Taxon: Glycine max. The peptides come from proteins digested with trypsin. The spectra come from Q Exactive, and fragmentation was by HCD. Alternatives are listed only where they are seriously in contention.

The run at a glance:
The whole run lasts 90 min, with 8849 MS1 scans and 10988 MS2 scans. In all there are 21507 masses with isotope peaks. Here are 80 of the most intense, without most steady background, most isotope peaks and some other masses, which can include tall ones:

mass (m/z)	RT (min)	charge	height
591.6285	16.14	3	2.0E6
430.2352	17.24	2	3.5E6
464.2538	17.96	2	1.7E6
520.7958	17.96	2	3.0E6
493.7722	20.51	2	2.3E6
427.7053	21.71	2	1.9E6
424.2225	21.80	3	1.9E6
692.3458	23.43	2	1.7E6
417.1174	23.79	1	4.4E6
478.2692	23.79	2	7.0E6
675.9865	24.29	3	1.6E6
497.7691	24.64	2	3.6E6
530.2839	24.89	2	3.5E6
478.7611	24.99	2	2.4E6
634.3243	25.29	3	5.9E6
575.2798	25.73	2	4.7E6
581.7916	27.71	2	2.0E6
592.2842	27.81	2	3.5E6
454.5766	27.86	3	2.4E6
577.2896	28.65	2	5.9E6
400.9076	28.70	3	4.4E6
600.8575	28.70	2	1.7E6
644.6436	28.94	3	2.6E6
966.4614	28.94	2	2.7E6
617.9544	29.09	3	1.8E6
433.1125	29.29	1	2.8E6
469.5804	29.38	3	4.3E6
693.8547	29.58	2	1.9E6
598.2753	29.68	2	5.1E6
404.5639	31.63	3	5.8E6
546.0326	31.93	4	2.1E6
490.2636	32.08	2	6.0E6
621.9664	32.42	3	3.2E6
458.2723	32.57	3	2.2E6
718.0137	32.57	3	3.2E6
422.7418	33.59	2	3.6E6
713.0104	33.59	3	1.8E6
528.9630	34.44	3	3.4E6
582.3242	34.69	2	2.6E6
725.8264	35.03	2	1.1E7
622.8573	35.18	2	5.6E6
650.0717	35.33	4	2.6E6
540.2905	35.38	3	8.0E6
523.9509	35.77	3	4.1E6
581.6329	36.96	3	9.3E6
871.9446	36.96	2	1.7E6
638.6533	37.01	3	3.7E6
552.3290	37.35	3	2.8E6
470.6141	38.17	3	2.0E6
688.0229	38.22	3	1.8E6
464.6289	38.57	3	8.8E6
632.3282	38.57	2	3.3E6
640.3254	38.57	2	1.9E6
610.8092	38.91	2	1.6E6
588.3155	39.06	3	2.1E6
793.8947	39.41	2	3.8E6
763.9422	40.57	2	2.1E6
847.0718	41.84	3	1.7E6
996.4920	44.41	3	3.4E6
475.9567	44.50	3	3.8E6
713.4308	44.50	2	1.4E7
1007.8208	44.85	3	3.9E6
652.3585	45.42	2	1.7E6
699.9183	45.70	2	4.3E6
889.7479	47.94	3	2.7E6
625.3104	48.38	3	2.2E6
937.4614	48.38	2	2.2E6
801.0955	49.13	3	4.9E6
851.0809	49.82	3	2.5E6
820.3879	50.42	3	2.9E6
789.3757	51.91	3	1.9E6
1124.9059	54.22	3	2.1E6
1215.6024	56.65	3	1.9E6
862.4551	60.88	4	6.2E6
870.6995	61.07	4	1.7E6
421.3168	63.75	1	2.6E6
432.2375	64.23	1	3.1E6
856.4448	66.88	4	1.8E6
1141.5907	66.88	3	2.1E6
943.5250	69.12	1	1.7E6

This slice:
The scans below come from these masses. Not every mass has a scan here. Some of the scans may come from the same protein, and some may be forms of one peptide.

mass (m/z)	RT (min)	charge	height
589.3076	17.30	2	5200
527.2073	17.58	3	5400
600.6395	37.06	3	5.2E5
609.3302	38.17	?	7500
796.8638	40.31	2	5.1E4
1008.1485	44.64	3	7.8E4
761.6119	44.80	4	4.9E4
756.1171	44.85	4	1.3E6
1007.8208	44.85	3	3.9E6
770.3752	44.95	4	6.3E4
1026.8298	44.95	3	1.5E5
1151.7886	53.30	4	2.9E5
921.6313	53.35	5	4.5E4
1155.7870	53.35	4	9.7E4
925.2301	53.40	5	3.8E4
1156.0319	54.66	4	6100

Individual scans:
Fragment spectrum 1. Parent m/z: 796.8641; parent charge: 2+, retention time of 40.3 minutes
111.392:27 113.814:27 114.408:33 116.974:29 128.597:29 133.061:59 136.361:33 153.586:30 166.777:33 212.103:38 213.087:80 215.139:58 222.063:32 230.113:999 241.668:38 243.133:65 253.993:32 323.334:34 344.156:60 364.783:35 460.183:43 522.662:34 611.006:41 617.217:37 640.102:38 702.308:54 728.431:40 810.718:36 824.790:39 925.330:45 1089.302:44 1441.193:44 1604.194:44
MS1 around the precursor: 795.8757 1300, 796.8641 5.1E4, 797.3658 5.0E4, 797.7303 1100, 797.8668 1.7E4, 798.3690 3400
Annotated peaks: 133.061 y1 +N; 230.113 y2 +P; 344.156 y3 +N; 243.133 b2 +IE; 212.103 y2-H2O; 213.087 y2-NH3; 702.308 b7-H2O; 215.139 a2
Assignment: IESEGGFIETWNPN [0.85]

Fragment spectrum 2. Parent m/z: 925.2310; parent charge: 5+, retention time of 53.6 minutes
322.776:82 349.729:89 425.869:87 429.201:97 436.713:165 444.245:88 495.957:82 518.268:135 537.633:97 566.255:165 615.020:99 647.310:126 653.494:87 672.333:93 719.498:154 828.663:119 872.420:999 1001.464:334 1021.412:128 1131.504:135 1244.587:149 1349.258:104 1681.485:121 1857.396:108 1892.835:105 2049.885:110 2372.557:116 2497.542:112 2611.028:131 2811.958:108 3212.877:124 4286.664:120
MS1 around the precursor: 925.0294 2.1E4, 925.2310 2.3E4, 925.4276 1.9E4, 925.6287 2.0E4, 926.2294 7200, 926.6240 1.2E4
Annotated peaks: 518.268 y4; 647.310 y5 +E; 872.420 y7 +PQ; 436.713 y7 2+; 1001.464 y8 +E; 1131.504 b10; 566.255 b10 2+; 1244.587 b11 +I
Assignment: RPSYTN[+0.9840]GPQEIYIQQGNGIFGM[+15.9949]IFPGC[+57.0215]PSTYQEPQESQQR as its M+2 isotope [0.55]

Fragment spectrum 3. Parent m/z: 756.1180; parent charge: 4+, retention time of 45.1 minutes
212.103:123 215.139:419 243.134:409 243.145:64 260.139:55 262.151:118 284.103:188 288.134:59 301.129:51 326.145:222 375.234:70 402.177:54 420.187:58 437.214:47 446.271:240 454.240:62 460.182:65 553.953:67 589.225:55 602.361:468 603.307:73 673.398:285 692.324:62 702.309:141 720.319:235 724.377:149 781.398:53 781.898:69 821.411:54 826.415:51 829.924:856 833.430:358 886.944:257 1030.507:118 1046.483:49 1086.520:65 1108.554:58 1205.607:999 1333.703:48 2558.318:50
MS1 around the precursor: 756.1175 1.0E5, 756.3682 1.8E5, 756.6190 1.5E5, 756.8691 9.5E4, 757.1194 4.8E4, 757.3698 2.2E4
Annotated peaks: 262.151 y2 +SR; 375.234 y3 +L; 446.271 y4 +A; 602.361 y6 +GV; 673.398 y7 +A; 833.430 y8 +C[+57.0215]; 1108.554 y10 +FQ; 1205.607 y11 +P; 603.307 y11 2+; 1333.703 y12 +K; 724.377 y13 2+ +N; 781.398 y14 2+ +N; 829.924 y15 2+ +P; 886.944 y16 2+ +N; 1030.507 y18 2+ +TW; 243.134 b2 +IE; 720.319 b7; 821.411 y15-NH3 2+; 702.309 b7-H2O; 215.139 a2; 692.324 a7; 212.103 internal NP; 243.145 internal NK; 260.139 internal TW-CO; 288.134 internal TW; 301.129 internal WN; 326.145 internal NPN; 402.177 internal TWN; 454.240 internal PNNK; 781.898 y14 2+ 13C
Assignment: IESEGGFIETWNPNNKPFQC[+57.0215]AGVALSR [0.99]

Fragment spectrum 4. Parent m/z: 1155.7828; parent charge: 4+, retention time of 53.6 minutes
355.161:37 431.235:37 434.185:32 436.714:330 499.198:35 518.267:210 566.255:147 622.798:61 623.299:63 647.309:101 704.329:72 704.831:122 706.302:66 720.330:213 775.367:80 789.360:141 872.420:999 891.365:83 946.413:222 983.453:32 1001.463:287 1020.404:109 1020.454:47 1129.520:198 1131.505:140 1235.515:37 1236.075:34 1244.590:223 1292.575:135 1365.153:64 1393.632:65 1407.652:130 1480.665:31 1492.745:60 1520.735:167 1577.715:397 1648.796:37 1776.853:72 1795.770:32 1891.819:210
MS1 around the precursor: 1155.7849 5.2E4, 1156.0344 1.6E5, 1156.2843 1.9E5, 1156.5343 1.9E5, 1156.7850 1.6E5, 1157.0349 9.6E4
Annotated peaks: 431.235 y3 +QQR; 518.267 y4 +S; 647.309 y5 +E; 775.367 y6 +Q; 872.420 y7 +P; 436.714 y7 2+; 1001.463 y8 +E; 1129.520 y9 +Q; 1292.575 y10 +Y; 1393.632 y11 +T; 1480.665 y12 +S; 1577.715 y13 +P; 789.360 y13 2+; 1891.819 y16 +PGC[+57.0215]; 946.413 y16 2+; 720.330 b6; 1131.505 b10; 566.255 b10 2+; 1244.590 b11 +I; 622.798 b11 2+; 1407.652 b12 +Y; 704.329 b12 2+; 1520.735 b13 +I; 1648.796 b14 +Q; 1776.853 b15 +Q; 1365.153 b24 2+; 983.453 y8-H2O; 1492.745 a13; 355.161 internal PQE; 499.198 internal PGC[+57.0215]PS; 706.302 internal PSTYQE; 623.299 b11 2+ 13C; 704.831 b12 2+ 13C
Assignment: RPSYTN[+0.9840]GPQEIYIQQGNGIFGM[+15.9949]IFPGC[+57.0215]PSTYQEPQESQQR [0.85]

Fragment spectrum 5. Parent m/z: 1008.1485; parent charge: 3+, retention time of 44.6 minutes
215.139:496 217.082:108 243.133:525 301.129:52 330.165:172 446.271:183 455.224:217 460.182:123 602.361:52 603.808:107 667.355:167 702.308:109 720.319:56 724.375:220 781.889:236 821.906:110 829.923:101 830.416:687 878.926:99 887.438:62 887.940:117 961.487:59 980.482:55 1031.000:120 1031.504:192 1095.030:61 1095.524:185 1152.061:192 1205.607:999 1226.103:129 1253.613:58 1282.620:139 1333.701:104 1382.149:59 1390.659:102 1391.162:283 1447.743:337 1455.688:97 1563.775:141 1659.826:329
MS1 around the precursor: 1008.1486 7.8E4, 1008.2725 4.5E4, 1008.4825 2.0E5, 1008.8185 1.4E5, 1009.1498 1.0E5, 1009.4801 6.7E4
Compared with scan 3, the neutral mass is about 0.98 Da heavier. The peaks in common include that scan's b2, b7, y4, y6, y11, y12 and y13 2+. Moved by the same mass, divided by the ion's charge: that scan's y14 2+ to 781.889, y15 2+ to 830.416, y16 2+ to 887.438, y18 2+ to 1031.000.
Annotated peaks: 446.271 y4; 602.361 y6 +GV; 961.487 y9 +QC[+57.0215]A; 1205.607 y11 +PF; 1333.701 y12 +K; 667.355 y12 2+; 1447.743 y13 +N; 724.375 y13 2+; 781.889 y14 2+ +N[+0.9840]; 1659.826 y15 +P; 830.416 y15 2+; 887.438 y16 2+ +N; 980.482 y17 2+ +W; 1031.000 y18 2+ +T; 1152.061 y20 2+ +IE; 1282.620 y23 2+ +GGF; 1390.659 y25 2+ +SE; 243.133 b2 +IE; 330.165 b3 +S; 720.319 b7; 821.906 y15-NH3 2+; 878.926 y16-NH3 2+; 1382.149 y25-NH3 2+; 702.308 b7-H2O; 215.139 a2; 217.082 internal ES; 301.129 internal WN; 455.224 internal PN[+0.9840]NK; 887.940 y16 2+ 13C; 1031.504 y18 2+ 13C; 1391.162 y25 2+ 13C
Assignment: IESEGGFIETWNPN[+0.9840]NKPFQC[+57.0215]AGVALSR [0.95]

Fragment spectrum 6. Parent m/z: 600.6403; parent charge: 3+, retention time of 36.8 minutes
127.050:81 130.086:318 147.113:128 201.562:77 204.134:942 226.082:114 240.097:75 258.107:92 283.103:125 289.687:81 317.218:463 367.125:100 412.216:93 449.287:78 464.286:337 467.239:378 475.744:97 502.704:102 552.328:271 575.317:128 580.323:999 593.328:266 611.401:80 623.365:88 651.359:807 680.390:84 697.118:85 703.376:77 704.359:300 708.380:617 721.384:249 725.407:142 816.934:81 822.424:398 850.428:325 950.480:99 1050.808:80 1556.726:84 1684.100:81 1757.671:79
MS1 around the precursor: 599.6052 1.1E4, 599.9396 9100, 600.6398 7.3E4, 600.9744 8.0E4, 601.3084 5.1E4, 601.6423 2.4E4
Annotated peaks: 204.134 y1 +K[+57.0215]; 317.218 y2 +L; 464.286 y3 +F; 593.328 y4 +E; 721.384 y5 +Q; 850.428 y6 +E; 467.239 b3 +RFY; 580.323 b4 +L; 651.359 b5 +A; 708.380 b6 +G; 822.424 b7 +N; 950.480 b8 +Q; 475.744 b8 2+; 575.317 y4-H2O; 703.376 y5-H2O; 704.359 y5-NH3; 552.328 a4; 623.365 a5; 680.390 a6; 240.097 internal QE-H2O; 258.107 internal QE
Assignment: RFYLAGNQEQEFLK[+57.0215] [0.40]

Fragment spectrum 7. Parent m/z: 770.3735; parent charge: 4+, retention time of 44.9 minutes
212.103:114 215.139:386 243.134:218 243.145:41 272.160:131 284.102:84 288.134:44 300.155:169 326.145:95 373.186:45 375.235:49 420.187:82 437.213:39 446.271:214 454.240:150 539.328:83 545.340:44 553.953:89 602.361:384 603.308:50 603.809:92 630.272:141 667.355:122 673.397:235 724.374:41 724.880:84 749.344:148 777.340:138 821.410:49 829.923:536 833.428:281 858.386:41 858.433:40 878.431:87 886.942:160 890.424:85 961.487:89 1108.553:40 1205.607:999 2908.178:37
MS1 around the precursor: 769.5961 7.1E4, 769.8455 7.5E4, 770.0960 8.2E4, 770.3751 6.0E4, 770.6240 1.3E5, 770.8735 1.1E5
Against scan 3, the neutral mass is about 57.02 Da heavier. Recurring here: scan 3's y7, y8, y10, y11, y11 2+, y13 2+, y15 2+ and y16 2+. Moved by the same mass: scan 3's b2 to 300.155, b7 to 777.340.
Annotated peaks: 375.235 y3 +LSR; 446.271 y4 +A; 545.340 y5 +V; 602.361 y6 +G; 673.397 y7 +A; 833.428 y8 +C[+57.0215]; 961.487 y9 +Q; 1108.553 y10 +F; 1205.607 y11 +P; 603.308 y11 2+; 667.355 y12 2+ +K; 724.374 y13 2+ +N; 829.923 y15 2+ +PN; 886.942 y16 2+ +N; 300.155 b2 +[+57.0215]-IE; 630.272 b6; 777.340 b7 +F; 890.424 b8 +I; 821.410 y15-NH3 2+; 878.431 y16-NH3 2+; 272.160 a2; 749.344 a7; 212.103 internal NP; 215.139 internal IE-CO; 243.134 internal IE; 243.145 internal NK; 288.134 internal TW; 326.145 internal NPN; 373.186 internal PFQ; 454.240 internal PNNK
Assignment: [+57.0215]-IESEGGFIETWNPNNKPFQC[+57.0215]AGVALSR [0.60]

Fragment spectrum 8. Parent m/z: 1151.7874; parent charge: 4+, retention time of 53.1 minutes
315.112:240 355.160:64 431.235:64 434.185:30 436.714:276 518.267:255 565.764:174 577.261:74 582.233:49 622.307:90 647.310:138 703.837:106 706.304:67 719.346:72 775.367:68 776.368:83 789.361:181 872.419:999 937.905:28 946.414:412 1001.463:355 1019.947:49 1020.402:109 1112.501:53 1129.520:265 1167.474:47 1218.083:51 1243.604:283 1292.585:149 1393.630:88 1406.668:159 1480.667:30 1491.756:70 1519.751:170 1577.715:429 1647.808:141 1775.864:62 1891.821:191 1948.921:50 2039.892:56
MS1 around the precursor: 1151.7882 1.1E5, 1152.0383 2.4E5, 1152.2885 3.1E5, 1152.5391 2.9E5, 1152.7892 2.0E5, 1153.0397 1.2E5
Against scan 4, the neutral mass is about 15.98 Da lighter. Shared peaks include scan 4's y9, y10, y11, y12, y13, y13 2+, y16 and y16 2+.
Annotated peaks: 431.235 y3 +QQR; 518.267 y4 +S; 647.310 y5 +E; 775.367 y6 +Q; 872.419 y7 +P; 436.714 y7 2+; 1129.520 y9 +QE; 1292.585 y10 +Y; 1393.630 y11 +T; 1480.667 y12 +S; 1577.715 y13 +P; 789.361 y13 2+; 1891.821 y16 +PGC[+57.0215]; 946.414 y16 2+; 1019.947 y17 2+ +F; 719.346 b6; 776.368 b7 +G; 565.764 b10 2+ +PQE; 1243.604 b11 +I; 622.307 b11 2+; 1406.668 b12 +Y; 703.837 b12 2+; 1519.751 b13 +I; 1647.808 b14 +Q; 1775.864 b15 +Q; 937.905 y16-NH3 2+; 1112.501 b10-H2O; 1218.083 b22-H2O 2+; 1491.756 a13; 315.112 internal PGC[+57.0215]; 355.160 internal PQE; 577.261 internal PSTYQ; 706.304 internal PSTYQE
Assignment: RPSYTNGPQEIYIQQGN[+0.9840]GIFGMIFPGC[+57.0215]PSTYQEPQESQQR [0.70]; alternatively RPSYTNGPQEIYIQQGNGIFGMIFPGC[+57.0215]PSTYQEPQESQQR as its M+1 isotope [0.20]
A deamidated peptide is hard to tell from a heavier isotope of the unmodified one.

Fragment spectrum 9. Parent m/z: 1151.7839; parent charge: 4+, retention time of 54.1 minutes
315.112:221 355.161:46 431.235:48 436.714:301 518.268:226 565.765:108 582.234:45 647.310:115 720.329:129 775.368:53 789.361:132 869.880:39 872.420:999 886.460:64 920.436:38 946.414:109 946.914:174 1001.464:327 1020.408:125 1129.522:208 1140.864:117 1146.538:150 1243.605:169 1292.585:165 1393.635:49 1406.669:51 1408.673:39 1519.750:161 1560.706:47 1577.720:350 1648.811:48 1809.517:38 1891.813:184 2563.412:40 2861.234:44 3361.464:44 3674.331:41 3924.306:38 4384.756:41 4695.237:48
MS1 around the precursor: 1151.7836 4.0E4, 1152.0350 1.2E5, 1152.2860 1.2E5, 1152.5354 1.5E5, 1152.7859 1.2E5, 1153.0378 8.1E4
Annotated peaks: 431.235 y3 +QQR; 518.268 y4 +S; 647.310 y5 +E; 775.368 y6 +Q; 872.420 y7 +P; 436.714 y7 2+; 1129.522 y9 +QE; 1292.585 y10 +Y; 1393.635 y11 +T; 1577.720 y13 +PS; 789.361 y13 2+; 1891.813 y16 +PGC[+57.0215]; 946.414 y16 2+; 565.765 b10 2+; 1243.605 b11 +I; 1406.669 b12 +Y; 1519.750 b13 +I; 315.112 internal PGC[+57.0215]; 355.161 internal PQE; 946.914 y16 2+ 13C
Assignment: RPSYTNGPQEIYIQQGN[+0.9840]GIFGMIFPGC[+57.0215]PSTYQEPQESQQR [0.35]

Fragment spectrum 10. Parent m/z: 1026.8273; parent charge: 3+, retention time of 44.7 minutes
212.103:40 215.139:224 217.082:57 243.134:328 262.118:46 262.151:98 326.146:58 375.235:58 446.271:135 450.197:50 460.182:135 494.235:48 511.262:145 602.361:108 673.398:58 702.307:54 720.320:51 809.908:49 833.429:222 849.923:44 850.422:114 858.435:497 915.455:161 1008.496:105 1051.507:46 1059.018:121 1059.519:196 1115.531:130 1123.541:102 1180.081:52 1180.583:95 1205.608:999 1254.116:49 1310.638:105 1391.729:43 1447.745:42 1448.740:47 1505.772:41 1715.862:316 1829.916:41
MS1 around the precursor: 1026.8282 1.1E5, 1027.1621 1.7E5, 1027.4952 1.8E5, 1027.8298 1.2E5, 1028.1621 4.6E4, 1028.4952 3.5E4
Relative to scan 3, this peptide measures about 57.02 Da heavier. Recurring here: scan 3's b7, y2, y3, y4, y6, y7, y8 and y11. Moved by the same mass, divided by the ion's charge: that scan's y14 2+ to 809.908, y15 2+ to 858.435, y16 2+ to 915.455, y18 2+ to 1059.018.
Annotated peaks: 262.151 y2 +SR; 375.235 y3 +L; 446.271 y4 +A; 602.361 y6 +GV; 673.398 y7 +A; 833.429 y8 +C[+57.0215]; 1205.608 y11 +PFQ; 809.908 y14 2+ +NNK[+57.0215]; 1715.862 y15 +P; 858.435 y15 2+; 1829.916 y16 +N; 915.455 y16 2+; 1008.496 y17 2+ +W; 1059.018 y18 2+ +T; 1180.081 y20 2+ +IE; 1310.638 y23 2+ +GGF; 243.134 b2 +IE; 720.320 b7; 849.923 y15-NH3 2+; 702.307 b7-H2O; 215.139 a2; 212.103 internal NP; 217.082 internal ES; 262.118 internal GGF; 326.146 internal NPN; 511.262 internal PNNK[+57.0215]; 1059.519 y18 2+ 13C; 1180.583 y20 2+ 13C
Assignment: IESEGGFIETWNPNNK[+57.0215]PFQC[+57.0215]AGVALSR [0.60]

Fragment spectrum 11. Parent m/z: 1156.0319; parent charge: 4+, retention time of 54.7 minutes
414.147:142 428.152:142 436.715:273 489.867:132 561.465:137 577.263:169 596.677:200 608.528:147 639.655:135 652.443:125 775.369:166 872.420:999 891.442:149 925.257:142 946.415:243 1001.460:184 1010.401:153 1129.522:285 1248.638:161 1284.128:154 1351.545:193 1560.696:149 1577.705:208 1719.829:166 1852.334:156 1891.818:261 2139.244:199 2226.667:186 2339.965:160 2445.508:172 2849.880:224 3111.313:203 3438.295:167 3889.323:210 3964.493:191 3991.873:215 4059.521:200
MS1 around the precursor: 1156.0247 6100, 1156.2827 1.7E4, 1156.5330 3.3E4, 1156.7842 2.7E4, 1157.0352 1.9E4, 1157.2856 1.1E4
Annotated peaks: 775.369 y6; 872.420 y7 +P; 436.715 y7 2+; 1001.460 y8 +E; 1129.522 y9 +Q; 1577.705 y13; 1891.818 y16 +PGC[+57.0215]; 946.415 y16 2+; 1560.696 y13-NH3; 577.263 internal PSTYQ
Assignment: RPSYTN[+0.9840]GPQEIYIQQGN[+0.9840]GIFGM[+15.9949]IFPGC[+57.0215]PSTYQEPQESQQR [0.40]; alternatively RPSYTN[+0.9840]GPQEIYIQQGNGIFGM[+15.9949]IFPGC[+57.0215]PSTYQEPQESQQR as its M+1 isotope [0.05]

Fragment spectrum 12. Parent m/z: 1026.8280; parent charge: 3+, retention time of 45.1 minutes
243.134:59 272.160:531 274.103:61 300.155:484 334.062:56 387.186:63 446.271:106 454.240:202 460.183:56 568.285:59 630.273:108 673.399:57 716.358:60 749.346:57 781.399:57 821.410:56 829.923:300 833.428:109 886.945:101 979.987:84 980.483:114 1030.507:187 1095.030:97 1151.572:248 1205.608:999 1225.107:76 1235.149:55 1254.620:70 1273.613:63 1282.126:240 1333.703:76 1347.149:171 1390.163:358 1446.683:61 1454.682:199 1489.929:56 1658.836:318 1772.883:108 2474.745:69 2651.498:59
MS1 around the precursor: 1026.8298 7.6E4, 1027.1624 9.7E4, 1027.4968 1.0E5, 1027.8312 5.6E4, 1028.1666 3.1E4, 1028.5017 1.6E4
Compared with scan 3, this peptide measures about 57.02 Da heavier. Recurring here: that scan's y7, y8, y11, y12, y14 2+, y15 2+, y16 2+ and y18 2+. Shifted by that mass: scan 3's b2 to 300.155.
Annotated peaks: 446.271 y4; 673.399 y7 +AGV; 833.428 y8 +C[+57.0215]; 1205.608 y11 +PFQ; 1333.703 y12 +K; 781.399 y14 2+ +NN; 1658.836 y15 +P; 829.923 y15 2+; 1772.883 y16 +N; 886.945 y16 2+; 979.987 y17 2+ +W; 1030.507 y18 2+ +T; 1095.030 y19 2+ +E; 1151.572 y20 2+ +I; 1225.107 y21 2+ +F; 1282.126 y23 2+ +GG; 1390.163 y25 2+ +SE; 1454.682 y26 2+ +E; 300.155 b2 +[+57.0215]-IE; 387.186 b3 +S; 630.273 b6 +EGG; 821.410 y15-NH3 2+; 1273.613 y23-NH3 2+; 272.160 a2; 243.134 internal IE; 274.103 internal SEG; 454.240 internal PNNK; 980.483 y17 2+ 13C
Assignment: [+57.0215]-IESEGGFIETWNPNNKPFQC[+57.0215]AGVALSR [0.75]; alternatively IE[+57.0215]SEGGFIETWNPNNKPFQC[+57.0215]AGVALSR [0.05]
The doubt is over which residue is modified.

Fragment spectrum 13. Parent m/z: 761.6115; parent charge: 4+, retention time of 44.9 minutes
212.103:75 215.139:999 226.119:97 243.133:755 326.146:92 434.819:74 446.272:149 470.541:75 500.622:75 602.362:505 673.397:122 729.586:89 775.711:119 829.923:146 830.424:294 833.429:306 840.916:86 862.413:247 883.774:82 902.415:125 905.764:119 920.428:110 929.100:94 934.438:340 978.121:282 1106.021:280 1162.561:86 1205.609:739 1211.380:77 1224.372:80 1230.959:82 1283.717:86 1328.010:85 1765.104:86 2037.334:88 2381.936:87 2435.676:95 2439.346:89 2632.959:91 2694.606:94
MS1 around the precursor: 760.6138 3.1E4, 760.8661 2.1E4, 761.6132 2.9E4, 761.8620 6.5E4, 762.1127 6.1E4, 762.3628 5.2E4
Annotated peaks: 446.272 y4; 602.362 y6 +GV; 673.397 y7 +A; 833.429 y8 +C[+57.0215]; 1205.609 y11 +PFQ; 829.923 y15 2+; 1162.561 y20 2+; 862.413 y23 3+ +GGF; 934.438 y25 3+ +SE; 243.133 b2 +IE; 215.139 a2; 212.103 internal NP; 326.146 internal NPN
Assignment: IESEGGFIETWNPNNKPFQC[+57.0215]AGVALSR with a sodium ion in place of a proton (+21.982 Da); the site is not settled [0.40]

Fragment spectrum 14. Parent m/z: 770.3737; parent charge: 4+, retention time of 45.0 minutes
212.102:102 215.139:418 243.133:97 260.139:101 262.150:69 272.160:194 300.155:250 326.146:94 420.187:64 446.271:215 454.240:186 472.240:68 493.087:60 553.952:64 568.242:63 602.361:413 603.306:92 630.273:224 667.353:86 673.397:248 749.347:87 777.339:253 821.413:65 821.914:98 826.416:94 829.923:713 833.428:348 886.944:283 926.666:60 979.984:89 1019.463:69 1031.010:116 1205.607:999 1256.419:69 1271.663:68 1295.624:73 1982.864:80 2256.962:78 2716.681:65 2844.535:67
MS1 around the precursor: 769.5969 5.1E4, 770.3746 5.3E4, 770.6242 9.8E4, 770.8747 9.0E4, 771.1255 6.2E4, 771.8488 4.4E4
Compared with scan 3, this peptide measures about 57.02 Da heavier. Shared peaks include scan 3's y4, y6, y7, y8, y11, y11 2+, y15 2+ and y16 2+. Moved by the same mass: that scan's b2 to 300.155, b7 to 777.339.
Annotated peaks: 262.150 y2 +SR; 446.271 y4 +AL; 602.361 y6 +GV; 673.397 y7 +A; 833.428 y8 +C[+57.0215]; 1205.607 y11 +PFQ; 603.306 y11 2+; 667.353 y12 2+ +K; 829.923 y15 2+ +PNN; 886.944 y16 2+ +N; 979.984 y17 2+ +W; 300.155 b2 +[+57.0215]-IE; 630.273 b6; 777.339 b7 +F; 1019.463 b9 +IE; 472.240 y9-H2O 2+; 821.413 y15-NH3 2+; 272.160 a2; 749.347 a7; 212.102 internal NP; 215.139 internal IE-CO; 243.133 internal IE; 326.146 internal NPN; 454.240 internal PNNK; 821.914 y15-NH3 2+ 13C
Assignment: [+57.0215]-IESEGGFIETWNPNNKPFQC[+57.0215]AGVALSR [0.60]; alternatively IE[+57.0215]SEGGFIETWNPNNKPFQC[+57.0215]AGVALSR [0.10]
The doubt is over which residue is modified.

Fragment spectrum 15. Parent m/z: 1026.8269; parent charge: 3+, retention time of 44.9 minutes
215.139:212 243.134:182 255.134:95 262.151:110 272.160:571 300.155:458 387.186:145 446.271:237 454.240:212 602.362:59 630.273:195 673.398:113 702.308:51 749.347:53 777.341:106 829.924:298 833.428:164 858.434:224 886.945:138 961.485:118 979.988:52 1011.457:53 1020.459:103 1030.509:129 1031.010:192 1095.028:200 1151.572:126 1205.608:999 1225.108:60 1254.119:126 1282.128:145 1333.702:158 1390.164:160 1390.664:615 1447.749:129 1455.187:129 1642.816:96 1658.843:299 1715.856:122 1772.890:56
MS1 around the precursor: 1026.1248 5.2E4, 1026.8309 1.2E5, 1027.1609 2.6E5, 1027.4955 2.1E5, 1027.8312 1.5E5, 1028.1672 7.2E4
Relative to scan 3, the neutral mass is about 57.02 Da heavier. The peaks in common include that scan's y6, y7, y8, y11, y12, y15 2+, y16 2+ and y18 2+. Shifted by that mass: scan 3's b2 to 300.155, b7 to 777.341.
Annotated peaks: 262.151 y2 +SR; 446.271 y4 +AL; 602.362 y6 +GV; 673.398 y7 +A; 833.428 y8 +C[+57.0215]; 961.485 y9 +Q; 1205.608 y11 +PF; 1333.702 y12 +K; 1447.749 y13 +N; 1658.843 y15 +PN; 829.924 y15 2+; 1772.890 y16 +N; 886.945 y16 2+; 979.988 y17 2+ +W; 1030.509 y18 2+ +T; 1095.028 y19 2+ +E; 1151.572 y20 2+ +I; 1225.108 y21 2+ +F; 1282.128 y23 2+ +GG; 1390.164 y25 2+ +SE; 300.155 b2 +[+57.0215]-IE; 387.186 b3 +S; 630.273 b6 +EGG; 777.341 b7 +F; 272.160 a2; 749.347 a7; 215.139 internal IE-CO; 243.134 internal IE; 454.240 internal PNNK; 1031.010 y18 2+ 13C
Assignment: [+57.0215]-IESEGGFIETWNPNNKPFQC[+57.0215]AGVALSR [0.65]; alternatively IE[+57.0215]SEGGFIETWNPNNKPFQC[+57.0215]AGVALSR [0.05]
The doubt is over which residue is modified.

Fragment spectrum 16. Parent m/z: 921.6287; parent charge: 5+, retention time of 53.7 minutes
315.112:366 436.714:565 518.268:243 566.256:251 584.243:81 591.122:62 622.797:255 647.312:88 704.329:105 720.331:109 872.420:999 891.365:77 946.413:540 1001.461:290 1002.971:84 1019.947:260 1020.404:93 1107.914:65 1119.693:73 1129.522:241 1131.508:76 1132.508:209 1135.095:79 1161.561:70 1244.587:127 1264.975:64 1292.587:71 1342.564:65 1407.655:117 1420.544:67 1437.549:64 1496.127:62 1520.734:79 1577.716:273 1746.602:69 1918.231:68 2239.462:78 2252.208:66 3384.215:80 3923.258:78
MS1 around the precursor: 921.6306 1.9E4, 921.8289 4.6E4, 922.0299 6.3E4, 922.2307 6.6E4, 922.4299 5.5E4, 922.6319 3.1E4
Compared with scan 4, this peptide measures about 15.99 Da lighter. Shared peaks include scan 4's y5, y7, y7 2+, y8, y9, y10, y13 and y16 2+.
Annotated peaks: 518.268 y4; 647.312 y5 +E; 872.420 y7 +PQ; 436.714 y7 2+; 1001.461 y8 +E; 1129.522 y9 +Q; 1292.587 y10 +Y; 1577.716 y13 +PST; 946.413 y16 2+ +PGC[+57.0215]; 1019.947 y17 2+ +F; 720.331 b6; 1131.508 b10; 566.256 b10 2+; 1244.587 b11 +I; 622.797 b11 2+; 1407.655 b12 +Y; 704.329 b12 2+; 1520.734 b13 +I; 1002.971 b18 2+; 1161.561 b21 2+ +IFG; 315.112 internal PGC[+57.0215]
Assignment: RPSYTN[+0.9840]GPQEIYIQQGNGIFGMIFPGC[+57.0215]PSTYQEPQESQQR [0.85]

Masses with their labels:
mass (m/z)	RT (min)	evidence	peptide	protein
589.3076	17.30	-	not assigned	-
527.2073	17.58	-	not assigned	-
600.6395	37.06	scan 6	RFYLAGNQEQEFLK[+57.0215] (only a guess)	GY2 (or a close relative), if the peptide is right
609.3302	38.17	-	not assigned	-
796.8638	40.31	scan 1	IESEGGFIETWNPN	GY2 (or a close relative)
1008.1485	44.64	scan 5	IESEGGFIETWNPN[+0.9840]NKPFQC[+57.0215]AGVALSR	GY2 (or a close relative)
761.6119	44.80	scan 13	IESEGGFIETWNPNNKPFQC[+57.0215]AGVALSR with a sodium ion in place of a proton (+21.982 Da); the site is not settled (only a guess)	GY2 (or a close relative), if the peptide is right
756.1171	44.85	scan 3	IESEGGFIETWNPNNKPFQC[+57.0215]AGVALSR	GY2 (or a close relative)
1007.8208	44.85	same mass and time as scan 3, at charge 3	IESEGGFIETWNPNNKPFQC[+57.0215]AGVALSR	GY2 (or a close relative)
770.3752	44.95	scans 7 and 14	[+57.0215]-IESEGGFIETWNPNNKPFQC[+57.0215]AGVALSR (uncertain)	GY2 (or a close relative), if the peptide is right
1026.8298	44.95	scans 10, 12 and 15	[+57.0215]-IESEGGFIETWNPNNKPFQC[+57.0215]AGVALSR (site uncertain)	GY2 (or a close relative)
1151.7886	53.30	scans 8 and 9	RPSYTNGPQEIYIQQGN[+0.9840]GIFGMIFPGC[+57.0215]PSTYQEPQESQQR (uncertain)	GY2
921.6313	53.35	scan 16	RPSYTN[+0.9840]GPQEIYIQQGNGIFGMIFPGC[+57.0215]PSTYQEPQESQQR	GY2
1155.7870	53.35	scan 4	RPSYTN[+0.9840]GPQEIYIQQGNGIFGM[+15.9949]IFPGC[+57.0215]PSTYQEPQESQQR	GY2
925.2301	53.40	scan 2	RPSYTN[+0.9840]GPQEIYIQQGNGIFGM[+15.9949]IFPGC[+57.0215]PSTYQEPQESQQR as its M+2 isotope (uncertain)	GY2, if the peptide is right
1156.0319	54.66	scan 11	RPSYTN[+0.9840]GPQEIYIQQGN[+0.9840]GIFGM[+15.9949]IFPGC[+57.0215]PSTYQEPQESQQR (only a guess)	GY2, if the peptide is right

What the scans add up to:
- Scans 1, 3, 4, 5, 8, 12 and 16: 3 peptides of Glycinin G2 (GY2, P04405). These scans cover residues 42-68 and 78-117 of its 485 residues. 2 of the peptides could also come from a close relative. Scans 2, 6, 7, 9, 10, 11, 13, 14 and 15 may belong here too.